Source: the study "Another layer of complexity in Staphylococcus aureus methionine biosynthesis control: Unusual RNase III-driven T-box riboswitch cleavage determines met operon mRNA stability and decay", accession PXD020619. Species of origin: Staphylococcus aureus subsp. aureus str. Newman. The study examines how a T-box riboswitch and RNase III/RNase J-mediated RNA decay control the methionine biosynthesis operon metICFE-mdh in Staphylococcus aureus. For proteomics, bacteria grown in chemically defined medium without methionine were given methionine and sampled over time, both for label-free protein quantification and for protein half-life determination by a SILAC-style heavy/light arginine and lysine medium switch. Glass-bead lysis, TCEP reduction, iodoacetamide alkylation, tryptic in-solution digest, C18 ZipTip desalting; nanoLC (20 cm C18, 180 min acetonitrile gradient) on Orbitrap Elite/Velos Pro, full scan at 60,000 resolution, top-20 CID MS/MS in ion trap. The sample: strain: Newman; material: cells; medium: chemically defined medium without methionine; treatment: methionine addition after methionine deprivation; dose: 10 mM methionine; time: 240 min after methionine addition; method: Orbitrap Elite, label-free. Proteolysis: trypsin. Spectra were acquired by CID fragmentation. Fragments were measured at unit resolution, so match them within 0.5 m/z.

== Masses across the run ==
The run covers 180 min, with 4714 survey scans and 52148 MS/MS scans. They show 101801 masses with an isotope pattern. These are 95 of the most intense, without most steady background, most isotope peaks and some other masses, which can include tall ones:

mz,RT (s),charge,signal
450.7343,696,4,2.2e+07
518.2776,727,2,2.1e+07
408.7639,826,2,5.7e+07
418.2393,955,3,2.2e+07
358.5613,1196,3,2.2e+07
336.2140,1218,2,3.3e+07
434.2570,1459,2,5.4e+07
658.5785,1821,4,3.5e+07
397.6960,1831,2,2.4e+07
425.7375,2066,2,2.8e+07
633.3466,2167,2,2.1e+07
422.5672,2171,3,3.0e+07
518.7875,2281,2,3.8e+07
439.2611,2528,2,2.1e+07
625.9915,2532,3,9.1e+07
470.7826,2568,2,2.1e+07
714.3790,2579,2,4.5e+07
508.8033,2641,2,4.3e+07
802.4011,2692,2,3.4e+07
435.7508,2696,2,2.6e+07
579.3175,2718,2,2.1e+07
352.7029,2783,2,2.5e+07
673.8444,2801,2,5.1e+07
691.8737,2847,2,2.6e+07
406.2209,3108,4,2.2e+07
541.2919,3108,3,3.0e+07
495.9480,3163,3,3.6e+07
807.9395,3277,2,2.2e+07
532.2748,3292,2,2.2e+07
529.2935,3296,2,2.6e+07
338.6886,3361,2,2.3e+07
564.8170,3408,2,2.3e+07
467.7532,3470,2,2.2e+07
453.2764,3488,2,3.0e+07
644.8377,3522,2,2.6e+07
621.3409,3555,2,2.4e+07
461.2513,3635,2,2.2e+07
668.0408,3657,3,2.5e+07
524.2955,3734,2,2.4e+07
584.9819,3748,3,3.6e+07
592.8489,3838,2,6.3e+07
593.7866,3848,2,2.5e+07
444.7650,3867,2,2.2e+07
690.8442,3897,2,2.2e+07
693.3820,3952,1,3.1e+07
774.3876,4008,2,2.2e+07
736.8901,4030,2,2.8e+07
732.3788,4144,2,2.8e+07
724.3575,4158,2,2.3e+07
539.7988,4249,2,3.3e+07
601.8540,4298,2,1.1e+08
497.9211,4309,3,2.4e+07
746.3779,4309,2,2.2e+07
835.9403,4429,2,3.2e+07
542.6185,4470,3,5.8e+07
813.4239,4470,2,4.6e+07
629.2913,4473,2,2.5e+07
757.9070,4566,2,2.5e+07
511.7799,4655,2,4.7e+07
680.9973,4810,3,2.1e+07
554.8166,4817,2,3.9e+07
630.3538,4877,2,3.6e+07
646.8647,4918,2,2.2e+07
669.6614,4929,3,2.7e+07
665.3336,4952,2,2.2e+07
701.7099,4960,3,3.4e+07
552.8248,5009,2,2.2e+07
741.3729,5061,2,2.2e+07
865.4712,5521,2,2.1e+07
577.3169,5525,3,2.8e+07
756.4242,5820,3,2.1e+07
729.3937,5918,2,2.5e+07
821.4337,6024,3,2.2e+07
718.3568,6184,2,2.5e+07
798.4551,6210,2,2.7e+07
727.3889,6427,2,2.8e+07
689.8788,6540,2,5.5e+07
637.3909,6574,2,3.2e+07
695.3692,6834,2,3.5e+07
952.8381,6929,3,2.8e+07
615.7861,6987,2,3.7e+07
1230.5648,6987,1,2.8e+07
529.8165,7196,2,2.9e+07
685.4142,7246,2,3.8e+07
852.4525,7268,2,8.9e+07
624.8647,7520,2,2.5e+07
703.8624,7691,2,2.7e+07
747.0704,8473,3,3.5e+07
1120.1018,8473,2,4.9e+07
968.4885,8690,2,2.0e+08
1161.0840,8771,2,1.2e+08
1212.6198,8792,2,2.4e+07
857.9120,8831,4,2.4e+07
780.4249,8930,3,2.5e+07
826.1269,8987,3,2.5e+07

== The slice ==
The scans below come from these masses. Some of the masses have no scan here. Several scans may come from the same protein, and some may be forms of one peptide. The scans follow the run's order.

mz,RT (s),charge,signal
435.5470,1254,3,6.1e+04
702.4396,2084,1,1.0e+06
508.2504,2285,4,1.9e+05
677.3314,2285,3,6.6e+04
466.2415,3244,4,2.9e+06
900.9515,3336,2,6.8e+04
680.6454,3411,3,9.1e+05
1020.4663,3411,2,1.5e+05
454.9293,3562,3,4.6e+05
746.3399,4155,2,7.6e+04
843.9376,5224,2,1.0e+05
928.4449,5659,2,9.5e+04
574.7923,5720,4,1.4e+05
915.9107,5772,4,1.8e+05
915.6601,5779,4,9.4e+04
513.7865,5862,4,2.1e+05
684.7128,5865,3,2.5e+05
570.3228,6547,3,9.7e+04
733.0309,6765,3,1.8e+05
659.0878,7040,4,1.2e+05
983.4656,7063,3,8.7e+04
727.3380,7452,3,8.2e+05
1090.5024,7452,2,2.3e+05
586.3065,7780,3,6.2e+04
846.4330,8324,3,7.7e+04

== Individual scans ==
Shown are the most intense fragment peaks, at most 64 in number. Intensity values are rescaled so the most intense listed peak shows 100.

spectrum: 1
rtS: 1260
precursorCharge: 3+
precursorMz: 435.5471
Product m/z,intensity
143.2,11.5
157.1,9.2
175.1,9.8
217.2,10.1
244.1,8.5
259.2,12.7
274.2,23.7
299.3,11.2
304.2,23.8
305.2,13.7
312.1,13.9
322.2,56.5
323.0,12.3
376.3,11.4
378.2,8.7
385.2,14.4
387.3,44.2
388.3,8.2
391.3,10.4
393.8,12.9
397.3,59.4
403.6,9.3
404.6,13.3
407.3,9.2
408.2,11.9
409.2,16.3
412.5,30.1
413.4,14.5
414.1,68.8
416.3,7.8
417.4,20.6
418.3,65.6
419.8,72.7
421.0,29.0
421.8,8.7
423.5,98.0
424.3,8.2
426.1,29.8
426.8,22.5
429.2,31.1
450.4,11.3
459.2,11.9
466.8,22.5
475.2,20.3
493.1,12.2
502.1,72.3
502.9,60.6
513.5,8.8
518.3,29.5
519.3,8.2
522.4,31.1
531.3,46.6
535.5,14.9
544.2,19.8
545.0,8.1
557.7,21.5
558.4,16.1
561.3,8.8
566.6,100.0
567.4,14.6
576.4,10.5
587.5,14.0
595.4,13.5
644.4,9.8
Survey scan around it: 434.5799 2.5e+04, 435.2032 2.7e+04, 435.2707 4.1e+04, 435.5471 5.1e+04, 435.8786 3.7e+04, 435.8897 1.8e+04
Assignments:
175.1,y1+ +R
312.1,y2+ +H
475.2,y3+ +Y
576.4,y4+ +T
409.2,y6++ +KL
466.8,y7++ +D
531.3,y8++ +E
566.6,y9++ +A
595.4,y10++ +G
397.3,y10+++
244.1,b3+ +DGA
Possible identities:
* DGAEDKLTYHR (secure)

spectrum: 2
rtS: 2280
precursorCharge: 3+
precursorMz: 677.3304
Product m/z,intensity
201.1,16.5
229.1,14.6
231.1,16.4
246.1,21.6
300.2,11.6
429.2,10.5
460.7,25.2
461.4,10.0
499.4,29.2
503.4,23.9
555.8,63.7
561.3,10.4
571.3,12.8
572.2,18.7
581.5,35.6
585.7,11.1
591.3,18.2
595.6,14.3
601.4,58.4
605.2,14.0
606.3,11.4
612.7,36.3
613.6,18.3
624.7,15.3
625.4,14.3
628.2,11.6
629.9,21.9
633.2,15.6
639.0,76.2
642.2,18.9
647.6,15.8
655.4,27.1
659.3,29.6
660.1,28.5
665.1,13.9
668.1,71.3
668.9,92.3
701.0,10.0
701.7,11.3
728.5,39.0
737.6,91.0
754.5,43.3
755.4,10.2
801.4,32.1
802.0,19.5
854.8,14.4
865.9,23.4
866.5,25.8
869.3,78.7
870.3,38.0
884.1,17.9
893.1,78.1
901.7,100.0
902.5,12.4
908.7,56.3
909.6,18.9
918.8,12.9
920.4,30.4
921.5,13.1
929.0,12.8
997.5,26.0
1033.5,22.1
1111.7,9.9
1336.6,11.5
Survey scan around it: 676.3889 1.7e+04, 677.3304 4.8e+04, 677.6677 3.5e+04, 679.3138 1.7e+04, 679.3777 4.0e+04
Assignments:
246.1,y2+ +AR
591.3,y5+ +SEE
754.5,y6+ +Y
869.3,y7+ +D
997.5,y8+ +K
499.4,y8++
555.8,y9++ +I
1336.6,y11+ +PE
668.9,y11++
737.6,y12++ +H
801.4,y13++ +K
865.9,y14++ +E
901.7,y15++ +A
601.4,y15+++
229.1,b2+ +DL
300.2,b3+ +A
429.2,b4+ +E
920.4,b8+
460.7,b8++
1033.5,b9+ +I
581.5,b10++ +K
639.0,b11++ +D
893.1,b15++
629.9,b11-H2O++
884.1,b15-H2O++
201.1,a2+
755.4,y6+ 13C
870.3,y7+ 13C
921.5,b8+ 13C
Possible identities:
* DLAEKHPEIKDYSEEAR (secure)

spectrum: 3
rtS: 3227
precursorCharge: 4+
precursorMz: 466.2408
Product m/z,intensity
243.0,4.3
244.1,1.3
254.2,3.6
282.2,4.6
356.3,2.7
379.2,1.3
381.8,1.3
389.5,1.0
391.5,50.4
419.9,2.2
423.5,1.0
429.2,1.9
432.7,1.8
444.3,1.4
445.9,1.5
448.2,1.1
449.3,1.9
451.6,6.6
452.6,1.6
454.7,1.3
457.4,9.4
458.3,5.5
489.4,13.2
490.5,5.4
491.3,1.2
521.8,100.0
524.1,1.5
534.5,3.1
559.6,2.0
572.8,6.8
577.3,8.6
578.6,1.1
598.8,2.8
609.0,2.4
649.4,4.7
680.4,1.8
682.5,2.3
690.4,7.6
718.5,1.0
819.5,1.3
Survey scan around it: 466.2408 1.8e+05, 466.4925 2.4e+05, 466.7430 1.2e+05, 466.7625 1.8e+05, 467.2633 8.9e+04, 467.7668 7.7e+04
Assignments: no ion series assigned
Possible identities: no reliable match

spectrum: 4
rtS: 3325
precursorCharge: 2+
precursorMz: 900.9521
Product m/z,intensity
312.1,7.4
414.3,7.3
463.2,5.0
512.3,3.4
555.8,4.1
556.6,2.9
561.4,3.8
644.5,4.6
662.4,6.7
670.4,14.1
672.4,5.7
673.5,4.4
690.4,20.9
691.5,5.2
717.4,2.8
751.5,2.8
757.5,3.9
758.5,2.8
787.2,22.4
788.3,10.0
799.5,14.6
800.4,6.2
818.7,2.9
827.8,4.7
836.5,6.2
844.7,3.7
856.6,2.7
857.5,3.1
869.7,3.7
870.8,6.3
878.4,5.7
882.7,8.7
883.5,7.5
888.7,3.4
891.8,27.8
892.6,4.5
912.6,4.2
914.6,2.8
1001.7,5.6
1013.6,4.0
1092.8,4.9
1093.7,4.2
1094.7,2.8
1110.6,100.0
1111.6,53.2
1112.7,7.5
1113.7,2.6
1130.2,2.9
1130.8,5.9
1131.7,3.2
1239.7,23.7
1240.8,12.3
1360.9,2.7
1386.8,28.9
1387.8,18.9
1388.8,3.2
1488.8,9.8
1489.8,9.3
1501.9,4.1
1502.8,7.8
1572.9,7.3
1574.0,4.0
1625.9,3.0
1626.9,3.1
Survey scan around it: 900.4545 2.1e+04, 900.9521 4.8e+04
Assignments:
312.1,y2+ +HR
512.3,y4+ +AE
670.4,y6+ +SA
799.5,y7+ +E
912.6,y8+ +I
1013.6,y9+ +T
1110.6,y10+ +P
1239.7,y11+ +E
1386.8,y12+ +F
1501.9,y13+ +D
751.5,y13++
1572.9,y14+ +A
787.2,y14++
836.5,y15++ +V
414.3,b4+
561.4,b5+ +F
690.4,b6+ +E
1001.7,b9+ +PTI
1488.8,b14+
1625.9,b15+ +H
1092.8,y10-H2O+
672.4,b6-H2O+
662.4,a6+
891.8,p-H2O++
691.5,b6+ 13C
800.4,y7+ 13C
1093.7,y10-H2O+ 13C
1111.6,y10+ 13C
1240.8,y11+ 13C
1387.8,y12+ 13C
1489.8,b14+ 13C
1574.0,y14+ 13C
1626.9,b15+ 13C
Possible identities:
* KVADFEPTIESAAEHR with an M+1 precursor (secure)

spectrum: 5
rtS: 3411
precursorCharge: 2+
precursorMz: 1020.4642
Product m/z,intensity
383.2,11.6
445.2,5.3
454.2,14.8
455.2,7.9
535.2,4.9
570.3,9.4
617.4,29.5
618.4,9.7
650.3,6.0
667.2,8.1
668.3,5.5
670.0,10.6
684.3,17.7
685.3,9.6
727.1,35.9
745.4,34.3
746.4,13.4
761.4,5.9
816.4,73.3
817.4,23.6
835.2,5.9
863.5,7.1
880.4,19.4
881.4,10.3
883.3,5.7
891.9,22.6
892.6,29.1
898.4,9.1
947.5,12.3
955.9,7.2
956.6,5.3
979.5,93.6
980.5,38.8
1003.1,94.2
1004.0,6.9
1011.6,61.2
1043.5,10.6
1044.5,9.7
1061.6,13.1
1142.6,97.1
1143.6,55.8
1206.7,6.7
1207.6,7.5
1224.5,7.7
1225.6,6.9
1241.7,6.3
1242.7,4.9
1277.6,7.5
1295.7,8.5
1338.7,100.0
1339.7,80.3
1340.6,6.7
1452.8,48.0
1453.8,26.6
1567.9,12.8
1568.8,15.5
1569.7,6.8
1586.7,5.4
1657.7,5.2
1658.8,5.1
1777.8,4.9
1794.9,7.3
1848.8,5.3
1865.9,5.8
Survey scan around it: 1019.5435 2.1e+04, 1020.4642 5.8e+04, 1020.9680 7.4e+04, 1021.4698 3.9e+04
Assignments:
383.2,y3+ +HAR
454.2,y4+ +A
617.4,y5+ +Y
745.4,y6+ +Q
816.4,y7+ +A
979.5,y8+ +Y
1142.6,y9+ +Y
1241.7,y10+ +V
1338.7,y11+ +P
670.0,y11++
1452.8,y12+ +N
727.1,y12++
1567.9,y13+ +D
891.9,y15++ +SQ
955.9,y16++ +Q
898.4,b8+
1061.6,b9+ +Y
1224.5,b10+ +Y
1295.7,b11+ +A
1586.7,b13+ +QY
1657.7,b14+ +A
1794.9,b15+ +H
1865.9,b16+ +A
570.3,b5-H2O+
684.3,b6-H2O+
880.4,b8-H2O+
1043.5,b9-H2O+
1207.6,b10-NH3+
1277.6,b11-H2O+
1568.8,b13-H2O+
1777.8,b15-NH3+
1848.8,b16-NH3+
445.2,a4+
1011.6,p-H2O++
618.4,y5+ 13C
746.4,y6+ 13C
817.4,y7+ 13C
980.5,y8+ 13C
1143.6,y9+ 13C
1225.6,b10+ 13C
1242.7,y10+ 13C
1339.7,y11+ 13C
1453.8,y12+ 13C
1658.8,b14+ 13C
Possible identities:
* EQSQDNPVYYAQYAHAR (secure)

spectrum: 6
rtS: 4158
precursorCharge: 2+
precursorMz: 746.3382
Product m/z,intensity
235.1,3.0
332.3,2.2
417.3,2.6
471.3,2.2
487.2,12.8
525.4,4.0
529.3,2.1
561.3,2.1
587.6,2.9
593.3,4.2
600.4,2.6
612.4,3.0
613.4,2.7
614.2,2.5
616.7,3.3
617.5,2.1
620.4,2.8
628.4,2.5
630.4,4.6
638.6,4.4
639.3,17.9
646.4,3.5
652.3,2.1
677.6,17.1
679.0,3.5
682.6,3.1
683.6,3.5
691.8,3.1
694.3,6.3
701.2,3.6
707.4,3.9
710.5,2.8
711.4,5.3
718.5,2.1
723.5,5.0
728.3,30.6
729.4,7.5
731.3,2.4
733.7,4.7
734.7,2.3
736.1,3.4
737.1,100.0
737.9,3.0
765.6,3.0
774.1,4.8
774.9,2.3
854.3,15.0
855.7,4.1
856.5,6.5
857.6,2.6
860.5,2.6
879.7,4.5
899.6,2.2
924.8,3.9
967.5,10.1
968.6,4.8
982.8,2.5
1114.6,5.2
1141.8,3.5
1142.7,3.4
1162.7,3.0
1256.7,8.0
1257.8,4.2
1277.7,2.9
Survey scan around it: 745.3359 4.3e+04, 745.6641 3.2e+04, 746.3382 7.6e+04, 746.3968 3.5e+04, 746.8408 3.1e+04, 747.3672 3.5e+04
Assignments:
593.3,y5+
694.3,y6+ +T
854.3,y7+ +C(cam)
967.5,y8+ +I
1114.6,y9+ +F
1277.7,y10+ +Y
639.3,y10++
525.4,b4+
899.6,b7+ +IC(cam)T
620.4,b5-H2O+
737.1,p-H2O++
968.6,y8+ 13C
Possible identities:
* TIYFIC(cam)TGNSC(cam)R (secure)

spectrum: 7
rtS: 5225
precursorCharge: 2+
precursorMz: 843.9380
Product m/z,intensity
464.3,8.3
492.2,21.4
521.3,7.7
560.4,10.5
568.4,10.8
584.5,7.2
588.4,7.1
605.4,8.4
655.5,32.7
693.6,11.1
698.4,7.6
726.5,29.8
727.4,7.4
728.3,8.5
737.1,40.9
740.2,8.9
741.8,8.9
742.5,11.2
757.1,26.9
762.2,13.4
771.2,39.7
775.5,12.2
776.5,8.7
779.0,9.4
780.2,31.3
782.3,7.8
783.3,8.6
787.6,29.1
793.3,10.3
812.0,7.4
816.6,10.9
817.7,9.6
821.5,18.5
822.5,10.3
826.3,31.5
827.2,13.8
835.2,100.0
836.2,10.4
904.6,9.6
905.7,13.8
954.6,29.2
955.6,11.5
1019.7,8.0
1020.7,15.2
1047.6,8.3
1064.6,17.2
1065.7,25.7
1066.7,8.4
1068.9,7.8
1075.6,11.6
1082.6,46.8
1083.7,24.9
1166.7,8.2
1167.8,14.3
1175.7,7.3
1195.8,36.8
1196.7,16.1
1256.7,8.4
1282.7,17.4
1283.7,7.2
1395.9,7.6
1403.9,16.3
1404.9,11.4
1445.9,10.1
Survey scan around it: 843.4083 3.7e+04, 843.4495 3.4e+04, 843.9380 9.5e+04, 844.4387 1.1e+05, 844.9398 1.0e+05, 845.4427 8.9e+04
Assignments:
568.4,y4+
655.5,y5+ +S
726.5,y6+ +A
954.6,y8+ +DL
1082.6,y9+ +Q
1195.8,y10+ +I
737.1,y12++ +NY
787.6,y13++ +T
492.2,b4+
605.4,b5+ +I
1256.7,b11+
1403.9,b12+ +F
771.2,b13++ +H
821.5,y7-H2O+
588.4,b5-NH3+
464.3,a4+
835.2,p-H2O++
727.4,y6+ 13C
955.6,y8+ 13C
1083.7,y9+ 13C
1196.7,y10+ 13C
1404.9,b12+ 13C
Possible identities:
* ITNYIQDLASHFHK (secure)

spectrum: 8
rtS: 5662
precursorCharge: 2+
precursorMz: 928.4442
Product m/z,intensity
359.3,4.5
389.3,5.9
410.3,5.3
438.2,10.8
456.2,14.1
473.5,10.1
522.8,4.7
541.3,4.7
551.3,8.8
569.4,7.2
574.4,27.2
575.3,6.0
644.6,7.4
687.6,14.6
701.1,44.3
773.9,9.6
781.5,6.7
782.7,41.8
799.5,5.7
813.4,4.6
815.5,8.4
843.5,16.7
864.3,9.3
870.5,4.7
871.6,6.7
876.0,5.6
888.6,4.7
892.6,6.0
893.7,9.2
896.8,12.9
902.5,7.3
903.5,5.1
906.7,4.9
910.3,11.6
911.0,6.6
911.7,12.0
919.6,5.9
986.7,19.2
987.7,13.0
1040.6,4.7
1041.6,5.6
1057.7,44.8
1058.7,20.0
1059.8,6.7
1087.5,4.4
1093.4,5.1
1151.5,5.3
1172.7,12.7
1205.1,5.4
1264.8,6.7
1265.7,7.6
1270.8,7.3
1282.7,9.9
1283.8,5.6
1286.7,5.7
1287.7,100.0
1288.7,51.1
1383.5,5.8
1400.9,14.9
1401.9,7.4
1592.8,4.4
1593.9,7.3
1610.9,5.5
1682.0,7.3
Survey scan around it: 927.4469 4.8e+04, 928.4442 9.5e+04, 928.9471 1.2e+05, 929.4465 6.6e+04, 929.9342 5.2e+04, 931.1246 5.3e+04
Assignments:
359.3,y3+ +LAR
473.5,y4+ +N
574.4,y5+ +T
687.6,y6+ +I
815.5,y7+ +Q
986.7,y9+ +GN
1057.7,y10+ +A
1172.7,y11+ +D
1287.7,y12+ +N(deam)
644.6,y12++
1400.9,y13+ +I
701.1,y13++
782.7,y14++ +Y
864.3,y15++ +Y
456.2,b3+ +EYY
569.4,b4+ +I
799.5,b6+ +N(deam)D
870.5,b7+ +A
1041.6,b9+ +GN
1282.7,b11+ +QI
1610.9,b14+ +TNL
1682.0,b15+ +A
1040.6,y10-NH3+
1270.8,y12-NH3+
438.2,b3-H2O+
551.3,b4-H2O+
781.5,b6-H2O+
1151.5,b10-H2O+
1264.8,b11-H2O+
1265.7,b11-NH3+
1592.8,b14-H2O+
1593.9,b14-NH3+
919.6,p-H2O++
575.3,y5+ 13C
987.7,y9+ 13C
1058.7,y10+ 13C
1283.8,b11+ 13C
1288.7,y12+ 13C
1401.9,y13+ 13C
Possible identities:
* EYYIN(deam)DAGNQITNLAR (secure)

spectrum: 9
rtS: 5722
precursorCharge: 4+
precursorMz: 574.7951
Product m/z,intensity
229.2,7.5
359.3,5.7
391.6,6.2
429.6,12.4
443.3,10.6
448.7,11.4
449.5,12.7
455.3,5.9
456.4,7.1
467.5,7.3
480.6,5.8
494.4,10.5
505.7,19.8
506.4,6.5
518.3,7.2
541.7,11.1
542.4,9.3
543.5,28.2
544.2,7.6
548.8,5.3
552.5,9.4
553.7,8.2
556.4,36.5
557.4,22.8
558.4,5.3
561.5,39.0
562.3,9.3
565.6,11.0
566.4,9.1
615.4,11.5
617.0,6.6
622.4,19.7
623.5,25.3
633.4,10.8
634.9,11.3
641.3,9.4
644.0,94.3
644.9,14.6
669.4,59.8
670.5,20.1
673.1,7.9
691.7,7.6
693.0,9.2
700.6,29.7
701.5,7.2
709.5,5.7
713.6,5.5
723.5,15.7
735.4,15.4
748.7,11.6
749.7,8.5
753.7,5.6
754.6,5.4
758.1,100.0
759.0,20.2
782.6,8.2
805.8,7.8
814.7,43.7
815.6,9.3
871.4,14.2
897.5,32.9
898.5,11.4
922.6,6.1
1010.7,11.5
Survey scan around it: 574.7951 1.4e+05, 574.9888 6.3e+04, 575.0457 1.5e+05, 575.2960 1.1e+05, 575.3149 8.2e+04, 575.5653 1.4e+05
Assignments:
622.4,y5+
448.7,y7++ +HH
644.0,y11++
700.6,y12++ +L
758.1,y13++ +D
814.7,y14++ +I
543.5,y14+++
443.3,b4+
556.4,b5+ +I
669.4,b6+ +L
782.6,b7+ +I
897.5,b8+ +D
449.5,b8++
1010.7,b9+ +L
561.5,y10-H2O++
505.7,y13+++ or b9++
670.5,b6+ 13C
898.5,b8+ 13C
Possible identities:
* RGNDILIDLFGADHHGYINR (secure)

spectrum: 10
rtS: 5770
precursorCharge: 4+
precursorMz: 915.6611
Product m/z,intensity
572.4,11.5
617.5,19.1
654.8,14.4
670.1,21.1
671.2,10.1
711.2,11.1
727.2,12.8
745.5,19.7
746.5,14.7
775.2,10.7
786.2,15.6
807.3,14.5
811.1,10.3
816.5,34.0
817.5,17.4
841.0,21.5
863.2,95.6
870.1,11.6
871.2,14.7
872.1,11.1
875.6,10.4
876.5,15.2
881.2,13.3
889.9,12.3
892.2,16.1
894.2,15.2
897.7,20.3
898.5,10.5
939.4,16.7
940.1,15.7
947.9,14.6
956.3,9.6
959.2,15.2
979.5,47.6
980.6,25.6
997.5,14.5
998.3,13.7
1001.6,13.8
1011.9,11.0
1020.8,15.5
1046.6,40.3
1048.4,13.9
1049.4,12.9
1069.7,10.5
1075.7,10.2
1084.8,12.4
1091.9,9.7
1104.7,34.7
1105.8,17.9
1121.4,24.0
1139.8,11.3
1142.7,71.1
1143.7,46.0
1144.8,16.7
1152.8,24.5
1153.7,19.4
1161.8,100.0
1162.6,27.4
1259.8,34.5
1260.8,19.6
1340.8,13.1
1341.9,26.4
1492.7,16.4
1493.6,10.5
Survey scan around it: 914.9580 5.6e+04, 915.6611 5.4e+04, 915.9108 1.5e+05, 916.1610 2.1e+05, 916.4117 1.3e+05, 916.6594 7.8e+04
Against scan 5, the neutral mass is about 1619.70 Da heavier. Shared peaks include scan 5's y6+, y7+, y8+, y9+, y11++, y12++, y15++ and y16++.
Assignments:
617.5,y5+
745.5,y6+ +Q
816.5,y7+ +A
979.5,y8+ +Y
1142.7,y9+ +Y
670.1,y11++ +PV
727.2,y12++ +N
892.2,y15++ +SQD
956.3,y16++ +Q
1020.8,y17++ +E
1084.8,y18++ +K
654.8,b11++
1492.7,b13+ +LA
811.1,b14++ +K
875.6,b15++ +E
939.4,b16++ +Q
1104.7,b19++ +SQD
1161.8,b20++ +N
1259.8,b22++ +PV
1046.6,y26+++ or b18++
817.5,y7+ 13C
980.6,y8+ 13C
1143.7,y9+ 13C
1493.6,b13+ 13C
Possible identities:
* SPDSHFDFDMELAKEQSQDNPVYYAQYAHAR (secure)

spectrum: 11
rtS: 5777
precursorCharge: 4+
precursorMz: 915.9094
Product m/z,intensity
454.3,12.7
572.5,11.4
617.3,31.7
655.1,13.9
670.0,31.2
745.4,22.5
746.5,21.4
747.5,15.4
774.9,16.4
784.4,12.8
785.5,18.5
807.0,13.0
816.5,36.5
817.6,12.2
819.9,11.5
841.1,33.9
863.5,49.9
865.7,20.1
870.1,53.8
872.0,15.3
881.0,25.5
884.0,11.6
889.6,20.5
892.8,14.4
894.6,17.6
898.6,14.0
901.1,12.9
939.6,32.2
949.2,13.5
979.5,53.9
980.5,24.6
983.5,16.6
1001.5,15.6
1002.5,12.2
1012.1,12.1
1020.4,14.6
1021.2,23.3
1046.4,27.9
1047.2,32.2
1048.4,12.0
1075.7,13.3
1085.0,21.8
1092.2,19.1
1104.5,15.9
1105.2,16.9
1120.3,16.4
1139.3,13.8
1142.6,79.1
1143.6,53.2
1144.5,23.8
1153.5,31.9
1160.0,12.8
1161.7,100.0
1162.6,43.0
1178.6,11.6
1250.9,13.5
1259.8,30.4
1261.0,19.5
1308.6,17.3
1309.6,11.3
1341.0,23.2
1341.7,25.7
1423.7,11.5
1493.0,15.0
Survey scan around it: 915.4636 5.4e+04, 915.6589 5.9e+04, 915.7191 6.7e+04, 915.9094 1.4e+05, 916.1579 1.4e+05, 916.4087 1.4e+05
Assignments:
454.3,y4+
617.3,y5+ +Y
745.4,y6+ +Q
816.5,y7+ +A
979.5,y8+ +Y
1142.6,y9+ +Y
670.0,y11++ +PV
784.4,y13++ +DN
1120.3,y19++
1092.2,y27+++
1308.6,b11+
655.1,b11++
939.6,b16++
1047.2,b18++ +SQ
1104.5,b19++ +D
1161.7,b20++ +N
1259.8,b22++ +PV
1341.0,b23++ +Y
1075.7,y18-H2O++
1020.4,y17++ or a9+
817.6,y7+ 13C
980.5,y8+ 13C
1143.6,y9+ 13C
1309.6,b11+ 13C
Possible identities:
* SPDSHFDFDMELAKEQSQDNPVYYAQYAHAR with an M+1 precursor (probable)

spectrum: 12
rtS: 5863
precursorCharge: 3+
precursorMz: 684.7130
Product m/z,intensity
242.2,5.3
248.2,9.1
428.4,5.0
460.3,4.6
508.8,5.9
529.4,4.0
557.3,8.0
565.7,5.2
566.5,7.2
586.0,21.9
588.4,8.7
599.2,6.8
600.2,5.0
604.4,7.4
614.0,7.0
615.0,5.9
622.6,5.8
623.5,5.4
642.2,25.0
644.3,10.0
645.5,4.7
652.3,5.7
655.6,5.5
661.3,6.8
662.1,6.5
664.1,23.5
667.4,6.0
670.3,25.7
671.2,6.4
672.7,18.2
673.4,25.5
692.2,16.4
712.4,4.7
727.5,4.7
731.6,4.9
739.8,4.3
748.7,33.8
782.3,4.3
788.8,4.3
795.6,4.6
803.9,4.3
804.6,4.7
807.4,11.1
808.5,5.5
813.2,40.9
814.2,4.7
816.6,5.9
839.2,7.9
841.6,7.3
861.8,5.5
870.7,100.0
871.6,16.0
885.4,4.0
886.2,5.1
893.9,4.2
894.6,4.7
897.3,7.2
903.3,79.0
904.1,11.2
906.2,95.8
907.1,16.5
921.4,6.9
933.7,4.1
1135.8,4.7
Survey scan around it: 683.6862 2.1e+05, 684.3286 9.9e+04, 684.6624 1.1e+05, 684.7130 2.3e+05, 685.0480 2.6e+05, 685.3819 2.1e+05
Assignments:
248.2,y2+ +TK
588.4,y5+ +PKD
816.6,y7+ +EV
586.0,y10++ +IKI
692.2,y12++ +PD
748.7,y13++ +I
813.2,y14++ +E
870.7,y15++ +D
906.2,y16++ +A
642.2,y17+++ +L
242.2,b3+ +AGL
428.4,b5+ +AD
557.3,b6+ +E
670.3,b7+ +I
903.3,b17++
652.3,b7-H2O+
671.2,b7+ 13C
Possible identities:
* AGLADEIPDIKIEVPKDTK (secure)

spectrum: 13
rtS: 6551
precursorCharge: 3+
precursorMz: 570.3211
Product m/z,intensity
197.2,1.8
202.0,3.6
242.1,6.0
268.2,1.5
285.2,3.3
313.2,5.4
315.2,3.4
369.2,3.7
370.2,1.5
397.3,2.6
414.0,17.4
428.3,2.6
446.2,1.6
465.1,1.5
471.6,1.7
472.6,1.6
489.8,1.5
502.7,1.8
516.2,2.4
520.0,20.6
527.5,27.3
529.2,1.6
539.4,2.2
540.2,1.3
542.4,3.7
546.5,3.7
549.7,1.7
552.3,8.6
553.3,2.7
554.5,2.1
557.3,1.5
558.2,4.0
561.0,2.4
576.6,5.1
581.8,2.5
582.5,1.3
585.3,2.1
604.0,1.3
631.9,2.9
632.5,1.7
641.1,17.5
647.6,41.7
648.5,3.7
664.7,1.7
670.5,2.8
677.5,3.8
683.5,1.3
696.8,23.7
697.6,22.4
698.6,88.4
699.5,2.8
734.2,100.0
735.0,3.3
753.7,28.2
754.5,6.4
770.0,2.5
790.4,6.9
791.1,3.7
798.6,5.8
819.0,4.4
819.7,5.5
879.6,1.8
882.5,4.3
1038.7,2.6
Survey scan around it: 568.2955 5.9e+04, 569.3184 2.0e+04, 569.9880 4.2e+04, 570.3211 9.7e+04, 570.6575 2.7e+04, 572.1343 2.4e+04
Assignments:
585.3,y5+
414.0,y7++ +IK
1038.7,y9+ +PD
520.0,y9++
576.6,y10++ +I
641.1,y11++ +E
698.6,y12++ +D
734.2,y13++ +A
790.4,y14++ +L
527.5,y14+++
819.0,y15++ +G
242.1,b3+ +AGL
313.2,b4+ +A
428.3,b5+ +D
670.5,b7+ +EI
882.5,b9+ +PD
Possible identities:
* AGLADEIPDIKIEVPK with an M+1 precursor (secure)

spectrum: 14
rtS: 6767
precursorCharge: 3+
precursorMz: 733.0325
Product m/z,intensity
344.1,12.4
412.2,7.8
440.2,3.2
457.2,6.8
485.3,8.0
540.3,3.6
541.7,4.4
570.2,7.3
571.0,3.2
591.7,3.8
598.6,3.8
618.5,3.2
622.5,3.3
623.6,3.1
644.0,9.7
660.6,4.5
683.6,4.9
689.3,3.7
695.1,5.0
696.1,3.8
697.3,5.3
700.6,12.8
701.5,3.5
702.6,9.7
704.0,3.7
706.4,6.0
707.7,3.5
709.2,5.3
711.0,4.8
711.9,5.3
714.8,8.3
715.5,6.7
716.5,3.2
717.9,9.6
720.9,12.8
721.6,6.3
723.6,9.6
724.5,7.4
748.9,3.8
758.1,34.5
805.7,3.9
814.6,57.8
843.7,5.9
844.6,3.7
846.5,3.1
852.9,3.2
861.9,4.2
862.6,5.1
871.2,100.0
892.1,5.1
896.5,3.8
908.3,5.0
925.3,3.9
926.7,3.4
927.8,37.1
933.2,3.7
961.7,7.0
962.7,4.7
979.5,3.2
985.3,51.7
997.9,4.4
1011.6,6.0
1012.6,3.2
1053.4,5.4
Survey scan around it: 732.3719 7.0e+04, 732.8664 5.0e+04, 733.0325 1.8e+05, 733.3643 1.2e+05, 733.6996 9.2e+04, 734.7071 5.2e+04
Against scan 9, the neutral mass is about 99.08 Da lighter. Shared peaks include scan 9's y5+, y11++, y12++, y13++ and y14++. Shifted by that mass: that scan's b4+ to 344.1 (b3+ here), b5+ to 457.2 (b4+ here).
Assignments:
622.5,y5+
896.5,y7+ +HH
1011.6,y8+ +D
644.0,y11++ +FGA
700.6,y12++ +L
758.1,y13++ +D
814.6,y14++ +I
871.2,y15++ +L
927.8,y16++ +I
985.3,y17++ +D
344.1,b3+ +(cam)-GND
457.2,b4+ +I
1012.6,y8+ 13C
Possible identities:
* (cam)-GNDILIDLFGADHHGYINR (favoured)

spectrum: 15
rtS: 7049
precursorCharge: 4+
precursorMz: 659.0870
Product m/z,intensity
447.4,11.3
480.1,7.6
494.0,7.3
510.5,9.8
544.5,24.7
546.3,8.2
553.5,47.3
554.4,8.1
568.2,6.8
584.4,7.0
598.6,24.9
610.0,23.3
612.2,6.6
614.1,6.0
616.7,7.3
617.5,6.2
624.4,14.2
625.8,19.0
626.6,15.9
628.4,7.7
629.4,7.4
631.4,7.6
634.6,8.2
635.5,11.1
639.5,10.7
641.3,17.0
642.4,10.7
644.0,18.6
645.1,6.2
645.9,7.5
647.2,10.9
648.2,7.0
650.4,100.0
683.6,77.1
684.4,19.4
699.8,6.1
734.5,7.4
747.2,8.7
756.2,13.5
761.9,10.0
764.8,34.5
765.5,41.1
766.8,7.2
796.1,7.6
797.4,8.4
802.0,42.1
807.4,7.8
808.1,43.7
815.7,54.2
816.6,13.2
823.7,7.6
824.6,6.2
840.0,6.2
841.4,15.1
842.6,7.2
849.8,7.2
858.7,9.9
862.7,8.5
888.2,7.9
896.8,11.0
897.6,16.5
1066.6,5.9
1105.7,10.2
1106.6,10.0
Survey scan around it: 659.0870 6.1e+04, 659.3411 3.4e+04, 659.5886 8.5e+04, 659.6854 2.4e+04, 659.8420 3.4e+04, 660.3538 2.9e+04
Assignments:
546.3,y4+
447.4,y7++ +IAY
610.0,y10++ +LPD
510.5,y12+++ +YF
815.7,y13++ +T
896.8,y14++ +Y
808.1,y20+++
841.4,b8+
553.5,b10++ or y9++
683.6,y11++ or b6+
764.8,y12++ or b13++
1105.7,b10+ or y9+
Possible identities:
* VLIKNDGTYTYFLPDIAYHFDK (secure)

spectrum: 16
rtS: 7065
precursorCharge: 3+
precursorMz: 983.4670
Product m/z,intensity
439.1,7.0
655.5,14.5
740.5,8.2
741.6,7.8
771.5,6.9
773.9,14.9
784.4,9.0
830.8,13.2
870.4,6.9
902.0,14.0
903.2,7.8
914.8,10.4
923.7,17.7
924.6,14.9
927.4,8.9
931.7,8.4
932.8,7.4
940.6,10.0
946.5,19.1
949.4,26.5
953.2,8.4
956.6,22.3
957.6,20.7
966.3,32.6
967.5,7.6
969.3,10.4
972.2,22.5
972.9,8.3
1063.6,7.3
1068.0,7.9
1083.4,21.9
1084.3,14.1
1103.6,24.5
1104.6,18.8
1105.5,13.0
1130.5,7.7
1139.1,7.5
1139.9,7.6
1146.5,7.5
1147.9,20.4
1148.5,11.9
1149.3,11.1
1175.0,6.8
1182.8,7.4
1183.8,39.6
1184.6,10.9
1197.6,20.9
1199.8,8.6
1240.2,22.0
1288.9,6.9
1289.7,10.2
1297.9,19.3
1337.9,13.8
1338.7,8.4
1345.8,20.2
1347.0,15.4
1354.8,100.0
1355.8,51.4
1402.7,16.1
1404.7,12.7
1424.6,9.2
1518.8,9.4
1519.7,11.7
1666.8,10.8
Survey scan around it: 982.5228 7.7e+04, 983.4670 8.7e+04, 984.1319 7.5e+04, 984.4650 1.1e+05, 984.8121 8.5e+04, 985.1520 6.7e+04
Assignments:
439.1,y3+ +YEK
740.5,y6+ +TSL
956.6,y8+ +SE
1103.6,y9+ +F
1289.7,y10+ +W
1518.8,y12+ +DN
902.0,y14++ +HF
1083.4,y17++ +FNT
1147.9,y18++ +E
655.5,b6+
784.4,b7+ +E
931.7,b8+ +F
773.9,b13++
830.8,b14++ +N
923.7,b15++ +W
1104.6,y9+ 13C
Possible identities:
* LKNDLAEFNTHFDNWFSETSLYEK (secure)

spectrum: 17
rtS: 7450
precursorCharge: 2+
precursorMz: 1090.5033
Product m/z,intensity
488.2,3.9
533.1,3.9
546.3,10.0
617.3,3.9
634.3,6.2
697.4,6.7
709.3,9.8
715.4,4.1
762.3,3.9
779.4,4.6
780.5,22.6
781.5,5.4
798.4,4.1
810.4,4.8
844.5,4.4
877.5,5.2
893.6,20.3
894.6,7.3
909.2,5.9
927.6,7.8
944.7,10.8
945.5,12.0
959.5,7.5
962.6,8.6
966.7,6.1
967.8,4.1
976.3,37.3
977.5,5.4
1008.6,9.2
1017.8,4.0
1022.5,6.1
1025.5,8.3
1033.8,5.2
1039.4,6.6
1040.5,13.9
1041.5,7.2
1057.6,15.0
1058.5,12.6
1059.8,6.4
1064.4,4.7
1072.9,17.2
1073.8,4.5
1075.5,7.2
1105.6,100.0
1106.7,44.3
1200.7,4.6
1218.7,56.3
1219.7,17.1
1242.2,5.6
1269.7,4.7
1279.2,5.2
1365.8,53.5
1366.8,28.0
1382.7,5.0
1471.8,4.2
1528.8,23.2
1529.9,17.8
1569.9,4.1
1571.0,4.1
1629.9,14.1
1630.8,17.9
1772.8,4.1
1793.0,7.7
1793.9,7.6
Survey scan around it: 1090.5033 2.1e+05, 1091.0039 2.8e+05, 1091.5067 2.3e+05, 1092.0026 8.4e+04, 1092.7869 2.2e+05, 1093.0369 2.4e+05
Assignments:
546.3,y4+
709.3,y5+ +Y
780.5,y6+ +A
893.6,y7+ +I
1008.6,y8+ +D
1105.6,y9+ +P
1218.7,y10+ +L
1365.8,y11+ +F
1528.8,y12+ +Y
1629.9,y13+ +T
1793.0,y14+ +Y
976.3,y16++ +GT
962.6,b8+
1075.5,b9+ +L
1471.8,b13+
762.3,y6-H2O+
1200.7,y10-H2O+
533.1,b5-H2O+
634.3,b6-H2O+
798.4,b7-NH3+
945.5,b8-NH3+
1057.6,b9-H2O+
1269.7,b11-H2O+
1382.7,b12-H2O+
781.5,y6+ 13C
894.6,y7+ 13C
1106.7,y9+ 13C
1219.7,y10+ 13C
1366.8,y11+ 13C
1529.9,y12+ 13C
1793.9,y14+ 13C
Possible identities:
* NDGTYTYFLPDIAYHFDK (secure)

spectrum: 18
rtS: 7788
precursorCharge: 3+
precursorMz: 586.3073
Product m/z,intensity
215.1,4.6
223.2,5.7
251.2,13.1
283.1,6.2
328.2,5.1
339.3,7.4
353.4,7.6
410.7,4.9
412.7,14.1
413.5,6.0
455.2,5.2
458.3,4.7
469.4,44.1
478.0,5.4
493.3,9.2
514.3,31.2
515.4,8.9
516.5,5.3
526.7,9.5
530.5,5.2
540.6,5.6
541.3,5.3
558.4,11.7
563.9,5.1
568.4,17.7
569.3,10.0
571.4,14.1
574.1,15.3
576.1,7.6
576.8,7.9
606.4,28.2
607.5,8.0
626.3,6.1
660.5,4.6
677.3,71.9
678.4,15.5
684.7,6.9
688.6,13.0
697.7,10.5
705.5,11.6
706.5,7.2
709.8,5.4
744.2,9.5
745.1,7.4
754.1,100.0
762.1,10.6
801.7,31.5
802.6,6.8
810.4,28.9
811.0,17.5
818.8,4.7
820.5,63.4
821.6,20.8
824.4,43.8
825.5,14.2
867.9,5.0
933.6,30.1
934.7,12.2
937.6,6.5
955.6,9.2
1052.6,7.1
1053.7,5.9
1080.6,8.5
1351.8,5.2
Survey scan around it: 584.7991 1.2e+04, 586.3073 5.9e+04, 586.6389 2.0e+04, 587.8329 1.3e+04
Assignments:
514.3,y4+
677.3,y5+ +Y
339.3,y5++
824.4,y6+ +F
412.7,y6++
937.6,y7+ +L
469.4,y7++
1052.6,y8+ +D
526.7,y8++
697.7,y11++ +EIV
754.1,y12++ +L
810.4,y13++ +L
251.2,b2+ +HL
493.3,b4+ +LE
606.4,b5+ +I
705.5,b6+ +V
353.4,b6++
820.5,b7+ +D
410.7,b7++
933.6,b8+ +L
1080.6,b9+ +F
744.2,b12++ +YSR
801.7,b13++ +D
688.6,y11-H2O++
458.3,b8-H2O++
223.2,a2+
515.4,y4+ 13C
607.5,b5+ 13C
678.4,y5+ 13C
821.6,b7+ 13C
825.5,y6+ 13C
934.7,b8+ 13C
1053.7,y8+ 13C
Possible identities:
* HLLEIVDLFYSRDH (secure)

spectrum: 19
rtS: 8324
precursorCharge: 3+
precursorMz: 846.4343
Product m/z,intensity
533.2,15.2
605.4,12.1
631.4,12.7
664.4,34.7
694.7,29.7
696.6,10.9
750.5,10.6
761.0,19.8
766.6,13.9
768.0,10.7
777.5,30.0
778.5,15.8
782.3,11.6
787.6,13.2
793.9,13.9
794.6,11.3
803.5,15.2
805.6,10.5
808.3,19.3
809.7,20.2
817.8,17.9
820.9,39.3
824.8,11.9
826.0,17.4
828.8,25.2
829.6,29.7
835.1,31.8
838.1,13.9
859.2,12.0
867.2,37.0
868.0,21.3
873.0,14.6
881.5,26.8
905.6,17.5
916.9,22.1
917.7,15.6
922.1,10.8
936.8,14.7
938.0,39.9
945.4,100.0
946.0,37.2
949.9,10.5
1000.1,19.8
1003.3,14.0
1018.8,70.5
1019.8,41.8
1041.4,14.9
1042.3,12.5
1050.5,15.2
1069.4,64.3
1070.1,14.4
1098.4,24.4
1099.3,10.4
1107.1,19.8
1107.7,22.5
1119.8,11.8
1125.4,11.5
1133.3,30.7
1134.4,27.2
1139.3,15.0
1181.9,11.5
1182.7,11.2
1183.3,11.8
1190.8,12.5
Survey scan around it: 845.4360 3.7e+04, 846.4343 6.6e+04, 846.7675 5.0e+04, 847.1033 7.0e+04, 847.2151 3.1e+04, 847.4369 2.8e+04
Assignments:
533.2,y4+
664.4,y5+ +M
777.5,y6+ +I
905.6,y7+ +Q
809.7,y13++
867.2,y14++ +D
945.4,y16++ +GV
1069.4,y18++ +TF
805.6,b8+
1003.3,b18++
1018.8,y17++ or y8+
778.5,y6+ 13C
Possible identities:
* ASLETFGVDSNRLEIQIMQMVR (secure)

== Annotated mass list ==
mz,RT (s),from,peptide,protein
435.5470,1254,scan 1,DGAEDKLTYHR,ispA
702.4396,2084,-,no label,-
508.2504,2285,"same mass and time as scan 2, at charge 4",DLAEKHPEIKDYSEEAR,argS
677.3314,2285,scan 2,DLAEKHPEIKDYSEEAR,argS
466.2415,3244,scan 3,no label,-
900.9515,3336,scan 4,KVADFEPTIESAAEHR with an M+1 precursor,argS
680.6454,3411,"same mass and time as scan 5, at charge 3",EQSQDNPVYYAQYAHAR,argS
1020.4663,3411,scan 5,EQSQDNPVYYAQYAHAR,argS
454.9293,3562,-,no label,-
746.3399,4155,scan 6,TIYFIC(cam)TGNSC(cam)R,arsC
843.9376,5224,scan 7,ITNYIQDLASHFHK,argS
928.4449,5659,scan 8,EYYIN(deam)DAGNQITNLAR,argS
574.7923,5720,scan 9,RGNDILIDLFGADHHGYINR,argS
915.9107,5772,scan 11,SPDSHFDFDMELAKEQSQDNPVYYAQYAHAR with an M+1 precursor,argS
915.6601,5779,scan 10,SPDSHFDFDMELAKEQSQDNPVYYAQYAHAR,argS
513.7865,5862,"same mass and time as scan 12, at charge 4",AGLADEIPDIKIEVPKDTK,argS
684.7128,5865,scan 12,AGLADEIPDIKIEVPKDTK,argS
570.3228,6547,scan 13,AGLADEIPDIKIEVPK with an M+1 precursor,argS
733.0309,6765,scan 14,(cam)-GNDILIDLFGADHHGYINR (uncertain),"argS, if the peptide is right"
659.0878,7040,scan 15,VLIKNDGTYTYFLPDIAYHFDK,argS
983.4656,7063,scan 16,LKNDLAEFNTHFDNWFSETSLYEK,argS
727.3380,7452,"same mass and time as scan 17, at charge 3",NDGTYTYFLPDIAYHFDK,argS
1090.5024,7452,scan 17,NDGTYTYFLPDIAYHFDK,argS
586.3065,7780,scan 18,HLLEIVDLFYSRDH,ispA
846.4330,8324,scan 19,ASLETFGVDSNRLEIQIMQMVR,argS

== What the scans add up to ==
- Scans 1 and 18: 2 peptides of Farnesyl diphosphate synthase (ispA, A0A0H3K8P7). These scans cover residues 252-262 and 280-293 of its 293 residues.
- Scans 2, 4, 5, 7, 8, 9, 10, 11, 12, 13, 15, 16, 17 and 19: 13 peptides of Arginine--tRNA ligase (argS, A6QER9). These scans cover residues 22-40, 164-179, 212-228, 244-267, 304-325, 328-347, 350-371, 411-441, 476-491 and 496-509 of its 553 residues. Scan 14 may belong here too.